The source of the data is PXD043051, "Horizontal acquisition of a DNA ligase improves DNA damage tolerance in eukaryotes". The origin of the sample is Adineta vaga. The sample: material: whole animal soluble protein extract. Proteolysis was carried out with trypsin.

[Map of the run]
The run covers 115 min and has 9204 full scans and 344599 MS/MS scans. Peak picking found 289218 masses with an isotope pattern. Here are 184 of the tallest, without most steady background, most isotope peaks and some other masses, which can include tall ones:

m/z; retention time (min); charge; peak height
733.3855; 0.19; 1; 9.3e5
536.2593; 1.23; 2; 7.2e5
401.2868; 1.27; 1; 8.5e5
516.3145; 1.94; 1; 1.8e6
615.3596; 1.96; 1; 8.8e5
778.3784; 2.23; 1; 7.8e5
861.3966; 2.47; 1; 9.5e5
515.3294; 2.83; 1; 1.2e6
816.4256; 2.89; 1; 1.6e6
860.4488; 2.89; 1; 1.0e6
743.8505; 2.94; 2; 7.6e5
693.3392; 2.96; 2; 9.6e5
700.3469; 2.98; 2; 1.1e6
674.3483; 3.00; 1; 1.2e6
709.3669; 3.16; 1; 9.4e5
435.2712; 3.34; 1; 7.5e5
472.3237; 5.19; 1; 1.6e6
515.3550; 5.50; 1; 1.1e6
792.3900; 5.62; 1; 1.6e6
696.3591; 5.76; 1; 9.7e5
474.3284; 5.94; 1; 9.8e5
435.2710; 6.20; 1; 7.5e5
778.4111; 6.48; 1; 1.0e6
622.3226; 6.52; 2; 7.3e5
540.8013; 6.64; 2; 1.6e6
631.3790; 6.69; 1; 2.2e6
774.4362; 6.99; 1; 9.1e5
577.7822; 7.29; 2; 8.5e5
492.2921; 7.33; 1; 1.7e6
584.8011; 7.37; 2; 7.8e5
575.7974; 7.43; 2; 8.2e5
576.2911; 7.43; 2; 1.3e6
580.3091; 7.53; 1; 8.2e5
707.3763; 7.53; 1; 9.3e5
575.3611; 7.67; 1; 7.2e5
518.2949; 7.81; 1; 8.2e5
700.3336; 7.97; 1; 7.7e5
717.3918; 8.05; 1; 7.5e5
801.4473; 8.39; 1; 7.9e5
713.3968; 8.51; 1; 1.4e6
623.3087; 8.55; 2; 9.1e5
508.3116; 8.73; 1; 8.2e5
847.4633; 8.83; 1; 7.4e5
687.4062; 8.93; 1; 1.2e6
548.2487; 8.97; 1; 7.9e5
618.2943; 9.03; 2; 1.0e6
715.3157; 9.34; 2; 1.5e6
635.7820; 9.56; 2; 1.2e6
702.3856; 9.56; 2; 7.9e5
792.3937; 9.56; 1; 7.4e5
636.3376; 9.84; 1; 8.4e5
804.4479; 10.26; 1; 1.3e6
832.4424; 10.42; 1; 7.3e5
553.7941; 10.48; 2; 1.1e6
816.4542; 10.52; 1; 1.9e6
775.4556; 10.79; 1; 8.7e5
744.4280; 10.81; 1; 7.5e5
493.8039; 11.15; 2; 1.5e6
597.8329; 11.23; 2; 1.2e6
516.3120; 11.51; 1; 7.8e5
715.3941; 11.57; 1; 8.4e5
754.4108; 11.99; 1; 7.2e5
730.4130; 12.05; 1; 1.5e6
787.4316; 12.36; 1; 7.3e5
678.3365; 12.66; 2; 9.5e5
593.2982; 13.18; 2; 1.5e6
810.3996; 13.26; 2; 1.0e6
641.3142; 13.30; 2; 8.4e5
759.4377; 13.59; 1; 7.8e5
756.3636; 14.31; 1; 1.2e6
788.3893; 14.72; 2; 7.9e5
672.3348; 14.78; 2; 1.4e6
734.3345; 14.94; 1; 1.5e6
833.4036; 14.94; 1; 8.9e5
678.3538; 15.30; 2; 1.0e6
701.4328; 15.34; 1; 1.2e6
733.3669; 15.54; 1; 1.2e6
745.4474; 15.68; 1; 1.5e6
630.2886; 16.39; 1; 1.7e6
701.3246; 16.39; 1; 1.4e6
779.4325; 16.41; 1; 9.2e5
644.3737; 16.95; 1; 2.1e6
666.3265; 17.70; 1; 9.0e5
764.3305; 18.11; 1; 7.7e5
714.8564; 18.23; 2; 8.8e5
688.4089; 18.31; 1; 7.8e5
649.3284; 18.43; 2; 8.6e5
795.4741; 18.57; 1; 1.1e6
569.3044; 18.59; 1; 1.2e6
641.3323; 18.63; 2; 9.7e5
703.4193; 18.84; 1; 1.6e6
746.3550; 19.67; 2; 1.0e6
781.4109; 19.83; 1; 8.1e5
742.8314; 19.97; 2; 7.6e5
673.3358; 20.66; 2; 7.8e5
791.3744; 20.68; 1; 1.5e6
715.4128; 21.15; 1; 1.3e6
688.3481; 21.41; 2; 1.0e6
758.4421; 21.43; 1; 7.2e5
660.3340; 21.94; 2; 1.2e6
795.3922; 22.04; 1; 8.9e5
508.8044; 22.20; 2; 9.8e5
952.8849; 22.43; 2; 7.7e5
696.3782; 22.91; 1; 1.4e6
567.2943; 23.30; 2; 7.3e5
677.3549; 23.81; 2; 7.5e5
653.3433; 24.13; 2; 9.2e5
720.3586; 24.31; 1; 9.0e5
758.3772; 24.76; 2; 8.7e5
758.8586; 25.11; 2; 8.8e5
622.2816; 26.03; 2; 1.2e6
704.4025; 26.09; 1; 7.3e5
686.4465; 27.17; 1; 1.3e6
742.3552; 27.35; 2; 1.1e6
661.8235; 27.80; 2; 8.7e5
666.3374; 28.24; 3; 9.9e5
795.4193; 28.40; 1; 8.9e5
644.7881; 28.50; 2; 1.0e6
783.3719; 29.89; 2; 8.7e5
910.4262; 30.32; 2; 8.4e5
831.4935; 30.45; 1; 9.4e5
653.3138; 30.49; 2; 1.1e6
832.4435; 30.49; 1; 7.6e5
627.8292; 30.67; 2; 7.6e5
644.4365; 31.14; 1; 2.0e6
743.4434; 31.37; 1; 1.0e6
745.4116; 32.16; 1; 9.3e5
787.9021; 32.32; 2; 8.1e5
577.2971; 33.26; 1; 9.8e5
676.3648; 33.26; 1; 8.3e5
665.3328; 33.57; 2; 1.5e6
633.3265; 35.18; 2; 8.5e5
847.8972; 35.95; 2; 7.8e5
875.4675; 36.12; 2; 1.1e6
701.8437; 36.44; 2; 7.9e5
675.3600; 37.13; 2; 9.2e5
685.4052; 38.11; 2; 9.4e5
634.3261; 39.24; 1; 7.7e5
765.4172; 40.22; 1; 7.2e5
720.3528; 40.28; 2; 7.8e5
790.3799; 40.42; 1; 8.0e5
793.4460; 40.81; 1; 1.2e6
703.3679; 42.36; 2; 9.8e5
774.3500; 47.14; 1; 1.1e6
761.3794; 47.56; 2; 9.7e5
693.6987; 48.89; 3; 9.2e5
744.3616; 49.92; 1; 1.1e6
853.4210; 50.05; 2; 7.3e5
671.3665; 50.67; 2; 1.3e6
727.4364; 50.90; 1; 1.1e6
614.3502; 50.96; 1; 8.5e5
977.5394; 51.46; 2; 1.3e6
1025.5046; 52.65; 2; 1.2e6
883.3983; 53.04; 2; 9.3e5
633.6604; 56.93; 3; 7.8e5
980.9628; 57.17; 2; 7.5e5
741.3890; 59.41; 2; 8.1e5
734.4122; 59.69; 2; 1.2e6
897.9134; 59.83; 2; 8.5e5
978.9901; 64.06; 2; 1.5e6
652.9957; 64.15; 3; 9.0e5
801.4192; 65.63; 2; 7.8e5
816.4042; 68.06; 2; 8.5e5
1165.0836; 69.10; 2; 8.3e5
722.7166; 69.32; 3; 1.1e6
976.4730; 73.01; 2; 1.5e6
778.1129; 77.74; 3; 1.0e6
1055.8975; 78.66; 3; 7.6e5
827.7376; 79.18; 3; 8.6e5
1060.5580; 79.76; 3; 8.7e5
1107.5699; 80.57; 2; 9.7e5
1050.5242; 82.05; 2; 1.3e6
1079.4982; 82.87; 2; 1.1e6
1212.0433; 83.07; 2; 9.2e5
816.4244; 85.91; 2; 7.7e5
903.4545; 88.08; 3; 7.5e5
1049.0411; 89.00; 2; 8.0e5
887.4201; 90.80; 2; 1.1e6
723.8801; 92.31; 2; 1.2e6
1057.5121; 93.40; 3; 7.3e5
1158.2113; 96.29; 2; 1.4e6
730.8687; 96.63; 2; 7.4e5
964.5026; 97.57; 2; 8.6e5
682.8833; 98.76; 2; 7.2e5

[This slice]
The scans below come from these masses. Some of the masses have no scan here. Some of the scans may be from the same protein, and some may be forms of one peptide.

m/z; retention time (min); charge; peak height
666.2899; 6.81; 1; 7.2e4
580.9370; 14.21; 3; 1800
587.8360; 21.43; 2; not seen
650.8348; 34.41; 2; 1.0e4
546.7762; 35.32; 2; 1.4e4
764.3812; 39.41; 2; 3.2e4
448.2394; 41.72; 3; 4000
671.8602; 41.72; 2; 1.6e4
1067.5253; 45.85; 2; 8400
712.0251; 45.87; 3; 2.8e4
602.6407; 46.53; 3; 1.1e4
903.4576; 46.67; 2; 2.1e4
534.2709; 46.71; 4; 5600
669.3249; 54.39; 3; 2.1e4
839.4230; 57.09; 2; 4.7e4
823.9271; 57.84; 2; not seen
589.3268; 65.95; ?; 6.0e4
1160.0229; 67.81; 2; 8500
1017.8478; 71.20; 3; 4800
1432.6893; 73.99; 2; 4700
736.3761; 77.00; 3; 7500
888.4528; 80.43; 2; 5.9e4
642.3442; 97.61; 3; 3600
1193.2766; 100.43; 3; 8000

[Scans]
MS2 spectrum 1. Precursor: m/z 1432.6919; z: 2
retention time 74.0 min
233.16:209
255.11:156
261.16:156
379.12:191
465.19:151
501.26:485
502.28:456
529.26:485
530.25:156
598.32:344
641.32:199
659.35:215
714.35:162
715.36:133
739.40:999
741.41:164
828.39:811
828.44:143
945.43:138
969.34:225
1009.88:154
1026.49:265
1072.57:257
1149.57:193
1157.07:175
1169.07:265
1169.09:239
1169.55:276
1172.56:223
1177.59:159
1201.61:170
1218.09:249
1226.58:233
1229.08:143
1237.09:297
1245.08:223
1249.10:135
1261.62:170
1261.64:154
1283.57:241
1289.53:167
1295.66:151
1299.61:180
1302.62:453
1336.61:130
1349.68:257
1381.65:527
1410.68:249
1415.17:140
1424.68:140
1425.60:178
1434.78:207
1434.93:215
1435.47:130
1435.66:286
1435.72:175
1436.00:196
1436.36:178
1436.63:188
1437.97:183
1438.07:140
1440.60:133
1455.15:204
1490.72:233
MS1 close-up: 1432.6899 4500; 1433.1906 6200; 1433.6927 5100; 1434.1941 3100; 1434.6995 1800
Best hit: no peptide assigned

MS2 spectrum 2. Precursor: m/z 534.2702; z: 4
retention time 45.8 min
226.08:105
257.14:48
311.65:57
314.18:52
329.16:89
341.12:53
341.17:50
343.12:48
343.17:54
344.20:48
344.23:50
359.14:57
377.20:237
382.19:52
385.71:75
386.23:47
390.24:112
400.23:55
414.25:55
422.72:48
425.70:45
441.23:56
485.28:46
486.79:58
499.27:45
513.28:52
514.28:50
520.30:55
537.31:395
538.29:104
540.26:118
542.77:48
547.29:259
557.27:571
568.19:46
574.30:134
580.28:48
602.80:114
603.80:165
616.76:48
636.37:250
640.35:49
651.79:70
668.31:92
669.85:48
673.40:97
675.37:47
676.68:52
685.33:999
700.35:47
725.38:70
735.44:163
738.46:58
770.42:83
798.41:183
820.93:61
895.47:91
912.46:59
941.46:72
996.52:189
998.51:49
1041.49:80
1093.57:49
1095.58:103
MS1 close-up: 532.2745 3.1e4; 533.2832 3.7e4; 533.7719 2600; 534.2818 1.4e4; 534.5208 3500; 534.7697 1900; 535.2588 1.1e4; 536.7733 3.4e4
Best hit: GDRLDQLNEPTC[+57.0215]VVFDKK
Match probability: 99%
Competing matches: n/a
Assignments:
390.24  y3
537.31  y4
636.37  y5
735.44  y6
895.47  y7
996.52  y8
1093.57  y9
547.29  y9²⁺
725.38  y12²⁺
329.16  b3
557.27  b5
685.33  b6
343.17  b6²⁺
798.41  b7
912.46  b8
1041.49  b9
538.29  y9-H2O²⁺
602.80  y10-H2O²⁺
668.31  b6-NH3
770.42  a7
359.14  internal PTC[+57.0215]
513.28  internal RLDQ

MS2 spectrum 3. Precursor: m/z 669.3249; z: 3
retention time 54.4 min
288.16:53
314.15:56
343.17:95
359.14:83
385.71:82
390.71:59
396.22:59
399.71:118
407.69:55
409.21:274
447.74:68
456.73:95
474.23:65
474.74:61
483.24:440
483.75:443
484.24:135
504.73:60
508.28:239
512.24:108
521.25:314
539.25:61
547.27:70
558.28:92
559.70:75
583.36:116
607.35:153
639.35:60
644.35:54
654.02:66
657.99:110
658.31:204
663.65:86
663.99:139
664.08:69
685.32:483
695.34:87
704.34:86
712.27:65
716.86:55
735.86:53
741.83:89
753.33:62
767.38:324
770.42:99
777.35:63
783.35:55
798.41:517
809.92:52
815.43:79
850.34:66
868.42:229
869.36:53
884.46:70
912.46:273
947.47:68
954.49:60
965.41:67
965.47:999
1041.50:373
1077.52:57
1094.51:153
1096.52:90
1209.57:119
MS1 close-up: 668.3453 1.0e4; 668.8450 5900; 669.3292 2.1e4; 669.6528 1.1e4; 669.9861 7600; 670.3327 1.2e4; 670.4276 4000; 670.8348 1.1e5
Relative to scan 2, the neutral mass is about 128.10 Da lighter. The peaks in common include scan 2's b6, b6²⁺, b7, b8 and b9. Moved by the same mass: that scan's y4 to 409.21 (y3 here), y5 to 508.28 (y4 here), y6 to 607.35 (y5 here), y7 to 767.38 (y6 here), y8 to 868.42 (y7 here).
Best hit: GDRLDQLNEPTC[+57.0215]VVFDK
Match probability: 99%
Competing matches: n/a
Assignments:
409.21  y3
508.28  y4
607.35  y5
767.38  y6
868.42  y7
965.47  y8
483.24  y8²⁺
1094.51  y9
685.32  b6
343.17  b6²⁺
798.41  b7
399.71  b7²⁺
912.46  b8
456.73  b8²⁺
1041.50  b9
521.25  b9²⁺
947.47  y8-H2O
474.23  y8-H2O²⁺
539.25  b5-H2O
390.71  b7-H2O²⁺
512.24  b9-H2O²⁺
770.42  a7
884.46  a8
663.65  parent-NH3³⁺
359.14  internal PTC[+57.0215]
704.34  internal PTC[+57.0215]VVF
483.75  y8²⁺+i
663.99  parent-NH3³⁺+i

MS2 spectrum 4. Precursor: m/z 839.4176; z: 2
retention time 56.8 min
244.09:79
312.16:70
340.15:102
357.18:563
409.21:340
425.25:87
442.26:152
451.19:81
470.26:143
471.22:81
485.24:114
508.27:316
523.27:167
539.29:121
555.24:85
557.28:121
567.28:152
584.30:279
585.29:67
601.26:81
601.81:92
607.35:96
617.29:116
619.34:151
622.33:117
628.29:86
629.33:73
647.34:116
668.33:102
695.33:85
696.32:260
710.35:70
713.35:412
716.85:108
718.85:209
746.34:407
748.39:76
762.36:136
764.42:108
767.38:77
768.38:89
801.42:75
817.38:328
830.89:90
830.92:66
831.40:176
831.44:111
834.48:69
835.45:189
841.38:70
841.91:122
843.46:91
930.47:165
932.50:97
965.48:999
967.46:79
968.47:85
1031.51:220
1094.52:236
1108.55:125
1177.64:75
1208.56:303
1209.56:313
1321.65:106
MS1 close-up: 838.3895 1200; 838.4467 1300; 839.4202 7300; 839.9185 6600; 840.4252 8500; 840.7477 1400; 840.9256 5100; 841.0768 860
Compared with scan 3, the neutral mass is about 328.13 Da lighter. The peaks in common include scan 3's y3, y4, y5, y6, y8 and y9. Moved by the same mass: scan 3's b7 to 470.26 (b4 here).
Best hit: LDQLNEPTC[+57.0215]VVFDK
Match probability: 99%
Competing matches: n/a
Assignments:
409.21  y3
508.27  y4
607.35  y5
767.38  y6
965.48  y8
1094.52  y9
1208.56  y10
1321.65  y11
357.18  b3
470.26  b4
584.30  b5
713.35  b6
716.85  y12-NH3²⁺
340.15  b3-NH3
567.28  b5-NH3
695.33  b6-H2O
696.32  b6-NH3
442.26  a4
830.89  parent-NH3²⁺
244.09  internal DQ
471.22  internal DQLN
485.24  internal QLNE
557.28  internal PTC[+57.0215]VV
831.40  parent-NH3²⁺+i
1209.56  y10+i

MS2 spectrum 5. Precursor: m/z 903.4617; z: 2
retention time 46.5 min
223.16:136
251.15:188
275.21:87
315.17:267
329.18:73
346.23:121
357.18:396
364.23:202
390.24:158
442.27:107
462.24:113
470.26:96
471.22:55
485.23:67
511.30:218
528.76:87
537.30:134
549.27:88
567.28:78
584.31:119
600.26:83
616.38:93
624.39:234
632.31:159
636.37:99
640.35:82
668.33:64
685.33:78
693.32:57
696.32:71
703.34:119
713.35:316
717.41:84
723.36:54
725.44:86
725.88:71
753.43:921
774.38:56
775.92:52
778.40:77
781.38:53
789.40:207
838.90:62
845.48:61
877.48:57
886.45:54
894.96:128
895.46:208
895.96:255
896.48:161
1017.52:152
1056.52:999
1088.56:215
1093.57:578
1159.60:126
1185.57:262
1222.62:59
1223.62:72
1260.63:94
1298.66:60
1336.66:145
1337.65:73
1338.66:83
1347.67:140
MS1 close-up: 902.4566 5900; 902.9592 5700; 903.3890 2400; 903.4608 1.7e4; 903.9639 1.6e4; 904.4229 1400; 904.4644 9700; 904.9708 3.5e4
Against scan 4, this peptide measures about 128.09 Da heavier. Recurring here: that scan's b3, b4, b5 and b6. Moved by the same mass: scan 4's y3 to 537.30 (y4 here), y4 to 636.37 (y5 here), y8 to 1093.57 (y9 here), y9 to 1222.62 (y10 here), y10 to 1336.66 (y11 here).
Best hit: LDQLNEPTC[+57.0215]VVFDKK
Match probability: 99%
Competing matches: n/a
Assignments:
275.21  y2
390.24  y3
537.30  y4
636.37  y5
1093.57  y9
1222.62  y10
1336.66  y11
789.40  y13²⁺
357.18  b3
470.26  b4
584.31  b5
713.35  b6
567.28  b5-NH3
696.32  b6-NH3
329.18  a3
442.27  a4
894.96  parent-NH3²⁺
485.23  internal QLNE
895.46  parent-NH3²⁺+i
895.96  parent-NH3²⁺+2i
1223.62  y10+i

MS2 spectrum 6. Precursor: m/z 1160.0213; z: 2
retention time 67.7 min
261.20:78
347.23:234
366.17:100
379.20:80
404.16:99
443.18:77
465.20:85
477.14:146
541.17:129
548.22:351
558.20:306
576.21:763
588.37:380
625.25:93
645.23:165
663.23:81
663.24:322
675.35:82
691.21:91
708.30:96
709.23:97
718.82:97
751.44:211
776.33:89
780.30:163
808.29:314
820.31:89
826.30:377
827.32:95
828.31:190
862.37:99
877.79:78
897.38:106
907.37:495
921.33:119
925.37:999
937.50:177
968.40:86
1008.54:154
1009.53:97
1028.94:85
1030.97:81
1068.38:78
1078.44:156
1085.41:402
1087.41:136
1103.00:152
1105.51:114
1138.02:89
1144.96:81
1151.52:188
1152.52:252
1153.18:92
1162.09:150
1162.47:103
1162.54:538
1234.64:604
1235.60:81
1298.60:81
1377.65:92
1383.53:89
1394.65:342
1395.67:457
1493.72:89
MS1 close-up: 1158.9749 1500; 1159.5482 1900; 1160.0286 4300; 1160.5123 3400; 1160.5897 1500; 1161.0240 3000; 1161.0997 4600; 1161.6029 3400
Best hit: DGSC[+57.0215]GVSYVC[+57.0215]PEAGEYQISIK
Match probability: 99%
Competing matches: n/a
Assignments:
347.23  y3
588.37  y5
751.44  y6
937.50  y8
1008.54  y9
1234.64  y11
1394.65  y12
1493.72  y13
477.14  b5
576.21  b6
663.24  b7
826.30  b8
925.37  b9
1085.41  b10
1377.65  y12-NH3
558.20  b6-H2O
645.23  b7-H2O
808.29  b8-H2O
907.37  b9-H2O
897.38  a9
1151.52  parent-NH3²⁺
404.16  internal SC[+57.0215]GV

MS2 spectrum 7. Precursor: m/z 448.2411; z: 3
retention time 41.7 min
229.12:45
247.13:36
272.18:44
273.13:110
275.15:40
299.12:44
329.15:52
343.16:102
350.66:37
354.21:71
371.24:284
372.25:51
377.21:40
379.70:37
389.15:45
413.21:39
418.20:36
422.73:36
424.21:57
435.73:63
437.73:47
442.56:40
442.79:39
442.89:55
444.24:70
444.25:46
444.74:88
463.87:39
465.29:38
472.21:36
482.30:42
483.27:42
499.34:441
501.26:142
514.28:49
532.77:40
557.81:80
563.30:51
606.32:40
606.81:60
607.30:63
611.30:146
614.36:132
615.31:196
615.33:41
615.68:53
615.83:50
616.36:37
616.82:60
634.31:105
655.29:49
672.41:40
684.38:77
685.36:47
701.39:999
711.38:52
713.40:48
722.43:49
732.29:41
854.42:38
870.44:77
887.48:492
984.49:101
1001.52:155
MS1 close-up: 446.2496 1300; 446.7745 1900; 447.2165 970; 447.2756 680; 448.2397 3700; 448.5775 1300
Best hit: IDINWSDKPVR
Match probability: 99%
Competing matches: n/a
Assignments:
371.24  y3
499.34  y4
614.36  y5
701.39  y6
887.48  y7
444.24  y7²⁺
1001.52  y8
501.26  y8²⁺
557.81  y9²⁺
615.31  y10²⁺
229.12  b2
354.21  y3-NH3
482.30  y4-NH3
684.38  y6-NH3
870.44  y7-NH3
435.73  y7-NH3²⁺
984.49  y8-NH3
606.32  y10-H2O²⁺
606.81  y10-NH3²⁺
442.56  parent-NH3³⁺
343.16  internal DIN
389.15  internal WSD
607.30  y10-NH3²⁺+i

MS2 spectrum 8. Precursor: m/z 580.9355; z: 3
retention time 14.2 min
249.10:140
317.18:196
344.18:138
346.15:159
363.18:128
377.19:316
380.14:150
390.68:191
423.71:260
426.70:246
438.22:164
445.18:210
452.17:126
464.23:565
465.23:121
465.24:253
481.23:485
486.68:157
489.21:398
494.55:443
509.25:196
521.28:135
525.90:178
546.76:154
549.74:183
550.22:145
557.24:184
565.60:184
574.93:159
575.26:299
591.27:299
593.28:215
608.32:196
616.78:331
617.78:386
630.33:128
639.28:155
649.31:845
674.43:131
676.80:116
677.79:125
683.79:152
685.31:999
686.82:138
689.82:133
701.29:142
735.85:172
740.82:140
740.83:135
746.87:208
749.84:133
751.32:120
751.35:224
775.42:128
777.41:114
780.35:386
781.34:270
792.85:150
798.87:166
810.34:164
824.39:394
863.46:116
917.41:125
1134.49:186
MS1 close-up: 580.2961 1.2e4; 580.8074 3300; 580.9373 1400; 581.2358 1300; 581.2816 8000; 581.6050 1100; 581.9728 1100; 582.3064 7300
Best hit: SGVQHVSEHMGQTMGR
Match probability: 99%
Competing matches: n/a
Assignments:
363.18  y3
464.23  y4
649.31  y6
780.35  y7
390.68  y7²⁺
917.41  y8
616.78  y11²⁺
685.31  y12²⁺
798.87  y14²⁺
509.25  b5
608.32  b6
824.39  b8
481.23  b9²⁺
546.76  b10²⁺
575.26  b11²⁺
639.28  b12²⁺
689.82  b13²⁺
346.15  y3-NH3
676.80  y12-NH3²⁺
740.82  y13-NH3²⁺
574.93  parent-H2O³⁺

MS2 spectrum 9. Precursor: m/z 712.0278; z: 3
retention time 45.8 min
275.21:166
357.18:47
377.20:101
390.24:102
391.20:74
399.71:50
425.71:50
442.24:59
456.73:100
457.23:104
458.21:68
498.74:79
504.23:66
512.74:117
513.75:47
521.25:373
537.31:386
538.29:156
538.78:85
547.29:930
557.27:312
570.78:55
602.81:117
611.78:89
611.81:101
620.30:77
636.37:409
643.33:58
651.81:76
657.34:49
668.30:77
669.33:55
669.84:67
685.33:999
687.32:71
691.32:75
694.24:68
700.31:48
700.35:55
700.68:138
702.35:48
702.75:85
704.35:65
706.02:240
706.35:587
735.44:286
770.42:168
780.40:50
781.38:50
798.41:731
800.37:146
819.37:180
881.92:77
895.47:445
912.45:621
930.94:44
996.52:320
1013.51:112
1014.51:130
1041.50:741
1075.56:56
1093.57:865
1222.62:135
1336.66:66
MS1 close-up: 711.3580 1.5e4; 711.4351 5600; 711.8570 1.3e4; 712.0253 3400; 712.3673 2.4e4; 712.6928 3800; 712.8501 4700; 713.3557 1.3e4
Same neutral mass as scan 2, in a different charge state and at about the same time. Recurring here: scan 2's y3, y4, y5, y6, y7, y8, y9 and y9²⁺.
Best hit: GDRLDQLNEPTC[+57.0215]VVFDKK
Match probability: 99%
Competing matches: n/a
Assignments:
275.21  y2
390.24  y3
537.31  y4
636.37  y5
735.44  y6
895.47  y7
996.52  y8
1093.57  y9
547.29  y9²⁺
1222.62  y10
611.81  y10²⁺
1336.66  y11
442.24  b4
557.27  b5
685.33  b6
798.41  b7
399.71  b7²⁺
912.45  b8
456.73  b8²⁺
1041.50  b9
521.25  b9²⁺
620.30  b11²⁺
700.31  b12²⁺
1075.56  y9-H2O
538.29  y9-H2O²⁺
538.78  y9-NH3²⁺
602.81  y10-H2O²⁺
668.30  b6-NH3
780.40  b7-H2O
781.38  b7-NH3
391.20  b7-NH3²⁺
512.74  b9-NH3²⁺
611.78  b11-NH3²⁺
691.32  b12-H2O²⁺
770.42  a7
1013.51  a9
706.02  parent-H2O³⁺
706.35  parent-NH3³⁺
357.18  internal LDQ
458.21  internal PTC[+57.0215]V
704.35  internal PTC[+57.0215]VVF
457.23  b8²⁺+i
1014.51  a9+i

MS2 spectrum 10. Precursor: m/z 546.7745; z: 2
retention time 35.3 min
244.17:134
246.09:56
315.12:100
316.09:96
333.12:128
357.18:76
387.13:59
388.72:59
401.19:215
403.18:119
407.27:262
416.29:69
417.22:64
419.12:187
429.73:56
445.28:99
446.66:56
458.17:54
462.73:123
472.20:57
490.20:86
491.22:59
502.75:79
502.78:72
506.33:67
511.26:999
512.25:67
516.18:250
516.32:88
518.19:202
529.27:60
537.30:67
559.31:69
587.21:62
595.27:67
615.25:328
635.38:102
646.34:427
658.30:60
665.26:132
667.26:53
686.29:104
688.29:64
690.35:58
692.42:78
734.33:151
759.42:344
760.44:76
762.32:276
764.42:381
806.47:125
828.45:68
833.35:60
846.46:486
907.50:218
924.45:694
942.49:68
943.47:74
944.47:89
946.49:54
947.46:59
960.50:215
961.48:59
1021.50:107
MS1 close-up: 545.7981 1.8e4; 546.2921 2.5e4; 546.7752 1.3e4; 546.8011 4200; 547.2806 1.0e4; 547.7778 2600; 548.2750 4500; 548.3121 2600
Best hit: APC[+57.0215]EEVFIK
Match probability: 99%
Competing matches: n/a
Assignments:
407.27  y3
506.33  y4
635.38  y5
764.42  y6
924.45  y7
462.73  y7²⁺
1021.50  y8
511.26  y8²⁺
458.17  b4
587.21  b5
686.29  b6
833.35  b7
502.75  y8-NH3²⁺
419.12  internal C[+57.0215]EE
516.18  internal PC[+57.0215]EE
518.19  internal C[+57.0215]EEV
615.25  internal PC[+57.0215]EEV
762.32  internal PC[+57.0215]EEVF

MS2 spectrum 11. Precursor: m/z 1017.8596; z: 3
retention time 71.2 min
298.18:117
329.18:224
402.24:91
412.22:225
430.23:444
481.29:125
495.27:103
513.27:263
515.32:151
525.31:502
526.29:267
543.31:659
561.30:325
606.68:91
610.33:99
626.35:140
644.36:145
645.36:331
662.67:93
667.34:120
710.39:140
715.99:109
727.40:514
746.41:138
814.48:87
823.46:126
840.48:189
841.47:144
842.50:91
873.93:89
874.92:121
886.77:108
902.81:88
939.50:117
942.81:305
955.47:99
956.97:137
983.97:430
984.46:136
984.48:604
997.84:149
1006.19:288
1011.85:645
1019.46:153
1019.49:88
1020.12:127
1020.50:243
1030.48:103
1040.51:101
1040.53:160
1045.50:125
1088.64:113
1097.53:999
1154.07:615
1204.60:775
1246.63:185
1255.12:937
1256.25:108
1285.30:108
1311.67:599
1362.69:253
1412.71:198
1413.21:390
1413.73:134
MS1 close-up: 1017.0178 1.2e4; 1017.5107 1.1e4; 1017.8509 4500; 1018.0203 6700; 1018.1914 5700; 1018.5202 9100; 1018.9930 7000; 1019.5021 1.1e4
Best hit: INTTLTTLDLDENQIGAEEAQHLGDALR
Match probability: 90%
Competing matches: n/a
Assignments:
1097.53  y20²⁺
1154.07  y21²⁺
1255.12  y23²⁺
1311.67  y24²⁺
1412.71  y26²⁺
329.18  b3
430.23  b4
543.31  b5
644.36  b6
1204.60  b22²⁺
1246.63  y23-NH3²⁺
412.22  b4-H2O
525.31  b5-H2O
526.29  b5-NH3
626.35  b6-H2O
727.40  b7-H2O
840.48  b8-H2O
841.47  b8-NH3
402.24  a4
1011.85  parent-H2O³⁺
1413.21  y26²⁺+i

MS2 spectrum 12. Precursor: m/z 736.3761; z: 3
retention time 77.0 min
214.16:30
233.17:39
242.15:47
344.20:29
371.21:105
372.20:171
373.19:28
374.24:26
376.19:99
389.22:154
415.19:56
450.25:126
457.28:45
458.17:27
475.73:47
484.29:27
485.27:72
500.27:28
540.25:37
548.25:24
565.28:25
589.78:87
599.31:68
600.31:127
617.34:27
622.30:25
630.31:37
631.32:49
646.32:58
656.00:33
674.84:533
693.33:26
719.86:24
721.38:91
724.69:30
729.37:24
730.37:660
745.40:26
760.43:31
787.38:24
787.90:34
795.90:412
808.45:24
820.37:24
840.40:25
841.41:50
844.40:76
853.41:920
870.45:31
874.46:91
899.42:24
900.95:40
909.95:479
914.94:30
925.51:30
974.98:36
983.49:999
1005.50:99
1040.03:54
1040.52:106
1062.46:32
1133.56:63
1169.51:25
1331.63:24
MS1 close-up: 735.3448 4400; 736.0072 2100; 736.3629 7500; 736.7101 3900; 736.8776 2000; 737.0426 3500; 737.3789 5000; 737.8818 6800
Best hit: QIFIEELGVVENDRDQFR
Match probability: 99%
Competing matches: n/a
Assignments:
450.25  y3
565.28  y4
721.38  y5
475.73  y7²⁺
540.25  y8²⁺
589.78  y9²⁺
853.41  y14²⁺
909.95  y15²⁺
983.49  y16²⁺
656.00  y16³⁺
1040.03  y17²⁺
242.15  b2
389.22  b3
548.25  y4-NH3
1062.46  y8-NH3
630.31  y10-H2O²⁺
844.40  y14-H2O²⁺
900.95  y15-H2O²⁺
974.98  y16-NH3²⁺
371.21  b3-H2O
372.20  b3-NH3
484.29  b4-H2O
485.27  b4-NH3
870.45  b15-H2O²⁺
214.16  a2
730.37  parent-H2O³⁺
374.24  internal IFI
1040.52  y17²⁺+i

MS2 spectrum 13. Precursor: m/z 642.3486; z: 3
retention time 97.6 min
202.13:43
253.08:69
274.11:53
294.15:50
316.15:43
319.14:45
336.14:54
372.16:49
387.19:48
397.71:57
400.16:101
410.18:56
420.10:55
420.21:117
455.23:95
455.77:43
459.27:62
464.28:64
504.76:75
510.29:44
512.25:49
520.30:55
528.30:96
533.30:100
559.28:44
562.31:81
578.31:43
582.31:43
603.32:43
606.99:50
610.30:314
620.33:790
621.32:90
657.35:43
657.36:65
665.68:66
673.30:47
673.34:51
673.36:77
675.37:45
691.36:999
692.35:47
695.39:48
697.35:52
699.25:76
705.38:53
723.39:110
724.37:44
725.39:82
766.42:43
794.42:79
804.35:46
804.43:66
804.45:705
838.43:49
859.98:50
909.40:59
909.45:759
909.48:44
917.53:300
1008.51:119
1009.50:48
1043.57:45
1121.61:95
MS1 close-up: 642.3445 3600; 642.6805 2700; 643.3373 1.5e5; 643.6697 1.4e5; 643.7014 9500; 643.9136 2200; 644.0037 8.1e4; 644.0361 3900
Best hit: DHFPLLADVLLASLDASK
Match probability: 99%
Competing matches: n/a
Assignments:
420.21  y4
533.30  y5
620.33  y6
691.36  y7
804.45  y8
917.53  y9
459.27  y9²⁺
400.16  b3
610.30  b5
723.39  b6
794.42  b7
397.71  b7²⁺
909.45  b8
455.23  b8²⁺
1008.51  b9
504.76  b9²⁺
1121.61  b10
673.36  y7-H2O
705.38  b6-H2O
372.16  a3
582.31  a5
695.39  a6
274.11  internal DAS
316.15  internal SLD

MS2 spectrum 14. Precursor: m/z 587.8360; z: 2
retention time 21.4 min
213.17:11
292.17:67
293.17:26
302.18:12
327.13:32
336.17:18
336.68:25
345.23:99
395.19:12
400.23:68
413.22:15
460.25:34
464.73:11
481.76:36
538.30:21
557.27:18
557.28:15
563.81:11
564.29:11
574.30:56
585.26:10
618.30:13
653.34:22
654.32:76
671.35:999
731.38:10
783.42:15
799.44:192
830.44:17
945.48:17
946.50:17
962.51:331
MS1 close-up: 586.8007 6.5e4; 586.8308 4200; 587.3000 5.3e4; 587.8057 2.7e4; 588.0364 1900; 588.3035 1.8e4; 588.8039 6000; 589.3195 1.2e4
Best hit: VIYKPNDVGR[+14.0157]
Match probability: 85%
Competing matches: n/a
Assignments:
345.23  y3
460.25  y4
671.35  y6
336.17  y6²⁺
799.44  y7
400.23  y7²⁺
962.51  y8
481.76  y8²⁺
538.30  y9²⁺
830.44  b7
557.27  y5-NH3
653.34  y6-H2O
654.32  y6-NH3
945.48  y8-NH3
292.17  internal YK
327.13  internal PND

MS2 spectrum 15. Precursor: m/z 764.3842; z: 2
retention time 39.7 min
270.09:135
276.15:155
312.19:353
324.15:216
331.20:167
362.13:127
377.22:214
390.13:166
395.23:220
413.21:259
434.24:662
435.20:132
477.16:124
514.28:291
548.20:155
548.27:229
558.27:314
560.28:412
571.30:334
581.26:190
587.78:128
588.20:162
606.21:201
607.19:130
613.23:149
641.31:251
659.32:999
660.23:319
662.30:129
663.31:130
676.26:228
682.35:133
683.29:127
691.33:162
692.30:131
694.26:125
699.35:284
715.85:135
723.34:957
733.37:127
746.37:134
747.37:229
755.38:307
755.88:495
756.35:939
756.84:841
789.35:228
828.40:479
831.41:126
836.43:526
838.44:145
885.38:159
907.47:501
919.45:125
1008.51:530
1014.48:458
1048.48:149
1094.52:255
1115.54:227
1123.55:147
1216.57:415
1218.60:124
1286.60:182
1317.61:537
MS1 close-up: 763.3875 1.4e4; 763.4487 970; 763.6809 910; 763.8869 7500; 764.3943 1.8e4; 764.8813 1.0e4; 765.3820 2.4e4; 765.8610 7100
Best hit: no reliable match

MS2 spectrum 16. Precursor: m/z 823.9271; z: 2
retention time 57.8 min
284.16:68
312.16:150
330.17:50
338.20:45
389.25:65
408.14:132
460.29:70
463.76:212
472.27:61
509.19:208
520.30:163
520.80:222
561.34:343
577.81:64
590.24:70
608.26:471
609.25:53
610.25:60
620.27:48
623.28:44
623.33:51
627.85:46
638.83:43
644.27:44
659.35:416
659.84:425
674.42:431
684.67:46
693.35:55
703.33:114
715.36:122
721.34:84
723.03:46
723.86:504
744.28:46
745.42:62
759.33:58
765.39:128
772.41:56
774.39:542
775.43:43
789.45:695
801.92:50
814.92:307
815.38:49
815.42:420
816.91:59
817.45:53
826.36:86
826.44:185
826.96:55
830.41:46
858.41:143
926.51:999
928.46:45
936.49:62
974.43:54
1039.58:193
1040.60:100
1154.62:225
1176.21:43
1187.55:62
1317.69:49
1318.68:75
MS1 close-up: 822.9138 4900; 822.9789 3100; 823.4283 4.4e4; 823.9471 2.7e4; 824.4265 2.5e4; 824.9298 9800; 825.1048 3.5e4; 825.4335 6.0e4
Best hit: VTEYDIHDLTATIR
Match probability: 99%
Competing matches: n/a
Assignments:
389.25  y3
460.29  y4
561.34  y5
674.42  y6
789.45  y7
926.51  y8
463.76  y8²⁺
1039.58  y9
520.30  y9²⁺
1154.62  y10
577.81  y10²⁺
1317.69  y11
659.35  y11²⁺
723.86  y12²⁺
774.39  y13²⁺
330.17  b3
608.26  b5
721.34  b6
858.41  b7
1187.55  b10
772.41  y7-NH3
765.39  y13-H2O²⁺
312.16  b3-H2O
590.24  b5-H2O
703.33  b6-H2O
693.35  a6
814.92  parent-H2O²⁺
408.14  internal EYD
659.84  y11²⁺+i
815.42  parent-H2O²⁺+i
1318.68  y11+i

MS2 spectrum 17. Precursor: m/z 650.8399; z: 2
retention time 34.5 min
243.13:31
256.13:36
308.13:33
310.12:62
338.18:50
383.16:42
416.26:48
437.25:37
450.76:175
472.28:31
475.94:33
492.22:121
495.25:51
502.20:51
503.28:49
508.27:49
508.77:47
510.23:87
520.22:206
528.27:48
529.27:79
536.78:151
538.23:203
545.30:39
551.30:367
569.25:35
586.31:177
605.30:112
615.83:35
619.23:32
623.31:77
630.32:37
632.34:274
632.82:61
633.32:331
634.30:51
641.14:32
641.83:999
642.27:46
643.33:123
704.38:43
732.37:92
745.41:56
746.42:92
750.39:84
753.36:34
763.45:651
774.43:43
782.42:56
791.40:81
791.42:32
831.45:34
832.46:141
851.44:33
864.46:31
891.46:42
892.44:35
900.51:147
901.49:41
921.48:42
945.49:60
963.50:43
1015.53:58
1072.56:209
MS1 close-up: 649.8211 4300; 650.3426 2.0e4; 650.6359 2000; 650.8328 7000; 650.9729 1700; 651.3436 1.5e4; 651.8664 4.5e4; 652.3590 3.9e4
Best hit: EVGDHLVNVYR
Match probability: 99%
Competing matches: n/a
Assignments:
338.18  y2
437.25  y3
551.30  y4
763.45  y6
900.51  y7
450.76  y7²⁺
1015.53  y8
508.27  y8²⁺
1072.56  y9
536.78  y9²⁺
586.31  y10²⁺
538.23  b5
750.39  b7
963.50  b9
746.42  y6-NH3
528.27  y9-NH3²⁺
383.16  b4-H2O
520.22  b5-H2O
732.37  b7-H2O
945.49  b9-H2O
510.23  a5
641.83  parent-H2O²⁺

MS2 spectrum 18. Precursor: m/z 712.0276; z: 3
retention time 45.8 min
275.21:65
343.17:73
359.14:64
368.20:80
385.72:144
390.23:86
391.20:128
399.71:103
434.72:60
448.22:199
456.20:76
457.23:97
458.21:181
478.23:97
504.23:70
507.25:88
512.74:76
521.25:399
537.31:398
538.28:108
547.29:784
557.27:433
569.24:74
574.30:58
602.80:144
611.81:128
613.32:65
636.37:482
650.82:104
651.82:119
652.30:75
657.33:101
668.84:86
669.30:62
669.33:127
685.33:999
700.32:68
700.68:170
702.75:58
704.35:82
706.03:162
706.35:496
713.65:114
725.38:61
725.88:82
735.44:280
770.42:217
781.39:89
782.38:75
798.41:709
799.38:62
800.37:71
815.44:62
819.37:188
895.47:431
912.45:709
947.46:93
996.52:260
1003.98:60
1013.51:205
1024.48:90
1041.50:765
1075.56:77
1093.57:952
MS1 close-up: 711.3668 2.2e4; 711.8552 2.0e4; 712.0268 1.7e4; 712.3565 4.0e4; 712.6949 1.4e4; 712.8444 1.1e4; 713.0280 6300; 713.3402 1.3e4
The same precursor as scan 9 and at about the same time. Shared peaks include that scan's y4, y5, y6, y7, y8, y9, y9²⁺ and y10²⁺.
Best hit: GDRLDQLNEPTC[+57.0215]VVFDKK
Match probability: 99%
Competing matches: n/a
Assignments:
275.21  y2
390.23  y3
537.31  y4
636.37  y5
735.44  y6
895.47  y7
996.52  y8
1093.57  y9
547.29  y9²⁺
611.81  y10²⁺
668.84  y11²⁺
725.38  y12²⁺
557.27  b5
685.33  b6
343.17  b6²⁺
798.41  b7
399.71  b7²⁺
912.45  b8
1041.50  b9
521.25  b9²⁺
700.32  b12²⁺
799.38  b14²⁺
1075.56  y9-H2O
538.28  y9-H2O²⁺
602.80  y10-H2O²⁺
781.39  b7-NH3
391.20  b7-NH3²⁺
448.22  b8-NH3²⁺
1024.48  b9-NH3
512.74  b9-NH3²⁺
657.33  a6
770.42  a7
1013.51  a9
706.03  parent-H2O³⁺
706.35  parent-NH3³⁺
359.14  internal PTC[+57.0215]
458.21  internal PTC[+57.0215]V
704.35  internal PTC[+57.0215]VVF
669.33  y11²⁺+i
725.88  y12²⁺+i

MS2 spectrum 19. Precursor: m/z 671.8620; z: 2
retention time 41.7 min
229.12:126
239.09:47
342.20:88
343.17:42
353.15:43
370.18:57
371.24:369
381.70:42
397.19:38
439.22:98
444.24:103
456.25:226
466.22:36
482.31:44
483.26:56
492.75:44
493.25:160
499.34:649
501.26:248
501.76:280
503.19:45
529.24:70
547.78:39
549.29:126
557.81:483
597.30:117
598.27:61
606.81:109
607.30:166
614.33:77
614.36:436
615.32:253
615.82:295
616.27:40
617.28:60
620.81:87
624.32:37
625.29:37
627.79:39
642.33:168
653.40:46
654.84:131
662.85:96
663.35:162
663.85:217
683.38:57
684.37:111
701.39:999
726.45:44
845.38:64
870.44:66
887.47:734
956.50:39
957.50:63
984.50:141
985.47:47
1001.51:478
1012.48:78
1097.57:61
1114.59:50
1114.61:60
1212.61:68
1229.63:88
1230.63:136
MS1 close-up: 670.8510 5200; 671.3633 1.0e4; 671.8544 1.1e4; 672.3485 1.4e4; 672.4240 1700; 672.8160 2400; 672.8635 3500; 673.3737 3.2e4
Same neutral mass as scan 7, in a different charge state and at about the same time. Recurring here: that scan's y5, y6, y7, y7²⁺, y8, y8²⁺, y9²⁺ and y10²⁺.
Best hit: IDINWSDKPVR
Match probability: 99%
Competing matches: n/a
Assignments:
371.24  y3
499.34  y4
614.36  y5
701.39  y6
887.47  y7
444.24  y7²⁺
1001.51  y8
501.26  y8²⁺
1114.59  y9
557.81  y9²⁺
1229.63  y10
615.32  y10²⁺
229.12  b2
342.20  b3
456.25  b4
642.33  b5
482.31  y4-NH3
683.38  y6-H2O
684.37  y6-NH3
870.44  y7-NH3
984.50  y8-NH3
492.75  y8-NH3²⁺
1097.57  y9-NH3
549.29  y9-NH3²⁺
1212.61  y10-NH3
606.81  y10-NH3²⁺
439.22  b4-NH3
624.32  b5-H2O
625.29  b5-NH3
662.85  parent-H2O²⁺
663.35  parent-NH3²⁺
503.19  internal NWSD
529.24  internal DINW
501.76  y8²⁺+i
615.82  y10²⁺+i
663.85  parent-NH3²⁺+i

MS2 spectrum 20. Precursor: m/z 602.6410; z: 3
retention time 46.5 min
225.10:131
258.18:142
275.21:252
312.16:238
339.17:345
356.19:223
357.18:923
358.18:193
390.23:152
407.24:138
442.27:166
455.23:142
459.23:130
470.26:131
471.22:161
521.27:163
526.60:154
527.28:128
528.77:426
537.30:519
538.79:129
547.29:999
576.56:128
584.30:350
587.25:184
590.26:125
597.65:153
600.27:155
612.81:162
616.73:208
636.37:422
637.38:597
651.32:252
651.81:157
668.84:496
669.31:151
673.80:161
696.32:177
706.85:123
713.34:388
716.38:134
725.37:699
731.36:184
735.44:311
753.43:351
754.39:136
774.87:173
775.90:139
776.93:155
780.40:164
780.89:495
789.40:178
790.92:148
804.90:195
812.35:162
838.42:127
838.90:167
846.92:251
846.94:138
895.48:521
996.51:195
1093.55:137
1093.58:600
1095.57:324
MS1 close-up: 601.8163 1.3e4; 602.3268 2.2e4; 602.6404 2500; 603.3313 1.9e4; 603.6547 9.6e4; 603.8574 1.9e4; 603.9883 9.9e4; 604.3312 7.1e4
Same neutral mass as scan 5, in a different charge state and at about the same time. Shared peaks include scan 5's b5, b6, y2, y3, y4, y5, y9 and y13²⁺.
Best hit: LDQLNEPTC[+57.0215]VVFDKK
Match probability: 99%
Competing matches: n/a
Assignments:
275.21  y2
390.23  y3
537.30  y4
636.37  y5
735.44  y6
895.48  y7
996.51  y8
1093.58  y9
547.29  y9²⁺
668.84  y11²⁺
725.37  y12²⁺
789.40  y13²⁺
526.60  y13³⁺
846.92  y14²⁺
357.18  b3
470.26  b4
584.30  b5
713.34  b6
258.18  y2-NH3
716.38  y12-H2O²⁺
780.40  y13-H2O²⁺
780.89  y13-NH3²⁺
838.42  y14-NH3²⁺
339.17  b3-H2O
696.32  b6-NH3
356.19  internal QLN
471.22  internal DQLN

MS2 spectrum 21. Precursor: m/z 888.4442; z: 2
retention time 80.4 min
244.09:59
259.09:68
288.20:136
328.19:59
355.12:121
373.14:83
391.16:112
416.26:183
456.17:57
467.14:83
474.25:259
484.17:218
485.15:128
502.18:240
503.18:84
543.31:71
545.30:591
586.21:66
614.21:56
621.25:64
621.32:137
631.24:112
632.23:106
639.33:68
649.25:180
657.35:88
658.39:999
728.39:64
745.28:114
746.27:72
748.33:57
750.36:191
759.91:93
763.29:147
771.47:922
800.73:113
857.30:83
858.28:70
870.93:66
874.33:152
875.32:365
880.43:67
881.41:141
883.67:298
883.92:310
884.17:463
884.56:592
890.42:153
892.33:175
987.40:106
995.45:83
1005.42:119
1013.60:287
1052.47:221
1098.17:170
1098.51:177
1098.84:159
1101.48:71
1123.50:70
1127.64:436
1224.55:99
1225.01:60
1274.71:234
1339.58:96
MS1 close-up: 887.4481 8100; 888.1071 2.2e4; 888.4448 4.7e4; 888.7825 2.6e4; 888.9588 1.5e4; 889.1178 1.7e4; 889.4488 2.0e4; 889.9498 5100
Best hit: EENEFNEIILEQLR
Match probability: 99%
Competing matches: n/a
Assignments:
288.20  y2
416.26  y3
545.30  y4
658.39  y5
771.47  y6
884.56  y7
1013.60  y8
1127.64  y9
1274.71  y10
259.09  b2
373.14  b3
502.18  b4
649.25  b5
763.29  b6
892.33  b7
1005.42  b8
355.12  b3-H2O
484.17  b4-H2O
485.15  b4-NH3
631.24  b5-H2O
745.28  b6-H2O
874.33  b7-H2O
987.40  b8-H2O
1101.48  b9-NH3
621.25  a5
244.09  internal EN
391.16  internal NEF

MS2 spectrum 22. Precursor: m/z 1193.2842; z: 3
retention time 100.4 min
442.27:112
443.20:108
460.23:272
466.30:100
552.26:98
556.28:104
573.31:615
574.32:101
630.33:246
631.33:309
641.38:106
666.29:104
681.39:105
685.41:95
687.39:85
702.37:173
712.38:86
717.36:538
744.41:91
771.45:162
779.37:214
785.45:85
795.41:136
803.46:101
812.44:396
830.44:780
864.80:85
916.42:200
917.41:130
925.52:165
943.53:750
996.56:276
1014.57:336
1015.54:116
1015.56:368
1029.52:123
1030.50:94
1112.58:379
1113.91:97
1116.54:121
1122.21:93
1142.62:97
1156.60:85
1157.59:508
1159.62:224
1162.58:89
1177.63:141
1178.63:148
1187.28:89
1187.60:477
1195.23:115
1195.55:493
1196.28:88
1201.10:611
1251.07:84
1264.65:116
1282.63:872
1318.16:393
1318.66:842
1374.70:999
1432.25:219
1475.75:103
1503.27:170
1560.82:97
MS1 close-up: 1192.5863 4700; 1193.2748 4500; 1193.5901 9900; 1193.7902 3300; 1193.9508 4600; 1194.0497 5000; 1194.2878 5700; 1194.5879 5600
Best hit: [+42.0106]-RAIAIFDILM[+15.9949]LYGWNLDHYLSAIHGFTIQK
Match probability: 60%
Competing matches: n/a
Assignments:
830.44  y7
943.53  y8
1014.57  y9
1318.66  y22²⁺
1282.63  b21²⁺
1318.16  b22²⁺
1374.70  b23²⁺
925.52  y8-H2O
996.56  y9-H2O
1187.28  parent-H2O³⁺
1187.60  parent-NH3³⁺
443.20  internal HGFT
1015.56  y9+i

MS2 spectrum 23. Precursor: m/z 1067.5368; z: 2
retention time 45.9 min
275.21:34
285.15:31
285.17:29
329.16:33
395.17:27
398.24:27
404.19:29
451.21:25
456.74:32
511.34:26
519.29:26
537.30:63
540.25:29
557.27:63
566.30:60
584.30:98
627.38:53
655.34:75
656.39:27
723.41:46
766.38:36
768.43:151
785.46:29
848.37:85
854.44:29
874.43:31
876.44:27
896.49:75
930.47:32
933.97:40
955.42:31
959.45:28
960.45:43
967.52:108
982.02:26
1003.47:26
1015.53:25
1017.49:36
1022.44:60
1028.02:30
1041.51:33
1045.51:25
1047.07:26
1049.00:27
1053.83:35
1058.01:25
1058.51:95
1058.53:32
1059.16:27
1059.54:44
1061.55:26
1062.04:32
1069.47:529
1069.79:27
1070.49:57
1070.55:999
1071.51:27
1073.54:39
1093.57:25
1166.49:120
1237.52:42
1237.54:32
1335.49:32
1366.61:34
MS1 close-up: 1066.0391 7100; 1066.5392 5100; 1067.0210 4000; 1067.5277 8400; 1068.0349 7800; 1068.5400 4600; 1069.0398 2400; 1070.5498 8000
The same neutral mass as scan 18, at another charge and at about the same time. The peaks in common include scan 18's b5, b9, y2, y4 and y9.
Best hit: GDRLDQLNEPTC[+57.0215]VVFDKK
Match probability: 90%
Competing matches: n/a
Assignments:
275.21  y2
537.30  y4
1093.57  y9
329.16  b3
557.27  b5
1041.51  b9
519.29  y4-H2O
540.25  b5-NH3
1058.53  parent-H2O²⁺

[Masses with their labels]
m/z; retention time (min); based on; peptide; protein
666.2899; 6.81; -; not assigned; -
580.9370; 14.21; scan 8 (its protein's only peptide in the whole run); SGVQHVSEHMGQTMGR; Uncharacterized protein (A0A816D018) (rests on one peptide)
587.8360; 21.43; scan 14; VIYKPNDVGR[+14.0157]; Uncharacterized protein (A0A813TMM0)
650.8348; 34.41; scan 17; EVGDHLVNVYR; Uncharacterized protein (A0A813TMM0)
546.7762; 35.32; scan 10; APC[+57.0215]EEVFIK; Uncharacterized protein (A0A813TMM0)
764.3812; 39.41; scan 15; not assigned; -
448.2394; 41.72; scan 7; IDINWSDKPVR; Uncharacterized protein (A0A813TMM0)
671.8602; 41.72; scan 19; IDINWSDKPVR; Uncharacterized protein (A0A813TMM0)
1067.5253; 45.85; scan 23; GDRLDQLNEPTC[+57.0215]VVFDKK; Uncharacterized protein (A0A815BSS8)
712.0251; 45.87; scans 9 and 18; GDRLDQLNEPTC[+57.0215]VVFDKK; Uncharacterized protein (A0A815BSS8)
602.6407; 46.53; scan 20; LDQLNEPTC[+57.0215]VVFDKK; Uncharacterized protein (A0A815BSS8)
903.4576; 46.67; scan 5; LDQLNEPTC[+57.0215]VVFDKK; Uncharacterized protein (A0A815BSS8)
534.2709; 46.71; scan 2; GDRLDQLNEPTC[+57.0215]VVFDKK; Uncharacterized protein (A0A815BSS8)
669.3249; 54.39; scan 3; GDRLDQLNEPTC[+57.0215]VVFDK; Uncharacterized protein (A0A815BSS8)
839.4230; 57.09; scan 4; LDQLNEPTC[+57.0215]VVFDK; Uncharacterized protein (A0A815BSS8)
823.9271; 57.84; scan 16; VTEYDIHDLTATIR; Uncharacterized protein (A0A813TMM0)
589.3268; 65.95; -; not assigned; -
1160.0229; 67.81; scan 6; DGSC[+57.0215]GVSYVC[+57.0215]PEAGEYQISIK; Uncharacterized protein (A0A813TMM0)
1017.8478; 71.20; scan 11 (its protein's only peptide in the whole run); INTTLTTLDLDENQIGAEEAQHLGDALR; Uncharacterized protein (A0A819V8U1) (rests on one peptide)
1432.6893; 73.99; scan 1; not assigned; -
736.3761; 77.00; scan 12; QIFIEELGVVENDRDQFR; Uncharacterized protein (A0A815BSS8)
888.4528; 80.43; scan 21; EENEFNEIILEQLR; Uncharacterized protein (A0A815BSS8)
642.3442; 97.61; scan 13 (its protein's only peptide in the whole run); DHFPLLADVLLASLDASK; TOG domain-containing protein (A0A813NWQ7) (rests on one peptide)
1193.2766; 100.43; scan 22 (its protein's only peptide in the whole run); [+42.0106]-RAIAIFDILM[+15.9949]LYGWNLDHYLSAIHGFTIQK (uncertain); G-protein coupled receptors family 1 profile domain-containing protein (A0A813SW33), if the peptide is right (rests on one peptide)

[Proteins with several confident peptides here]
- Scans 2, 3, 4, 5, 9, 12, 18, 20, 21 and 23: 6 peptides of Uncharacterized protein (EDS130_LOCUS38325, A0A815BSS8, Adineta ricciae). These scans cover residues 40-57, 125-138 and 266-283 of its 500 residues.
- Scans 6, 7, 10, 14, 16, 17 and 19: 6 peptides of Uncharacterized protein (EDS130_LOCUS5540, A0A813TMM0, Adineta ricciae). These scans cover residues 36-46, 120-129, 464-477, 504-514, 781-801 and 1113-1121 of its 1161 residues.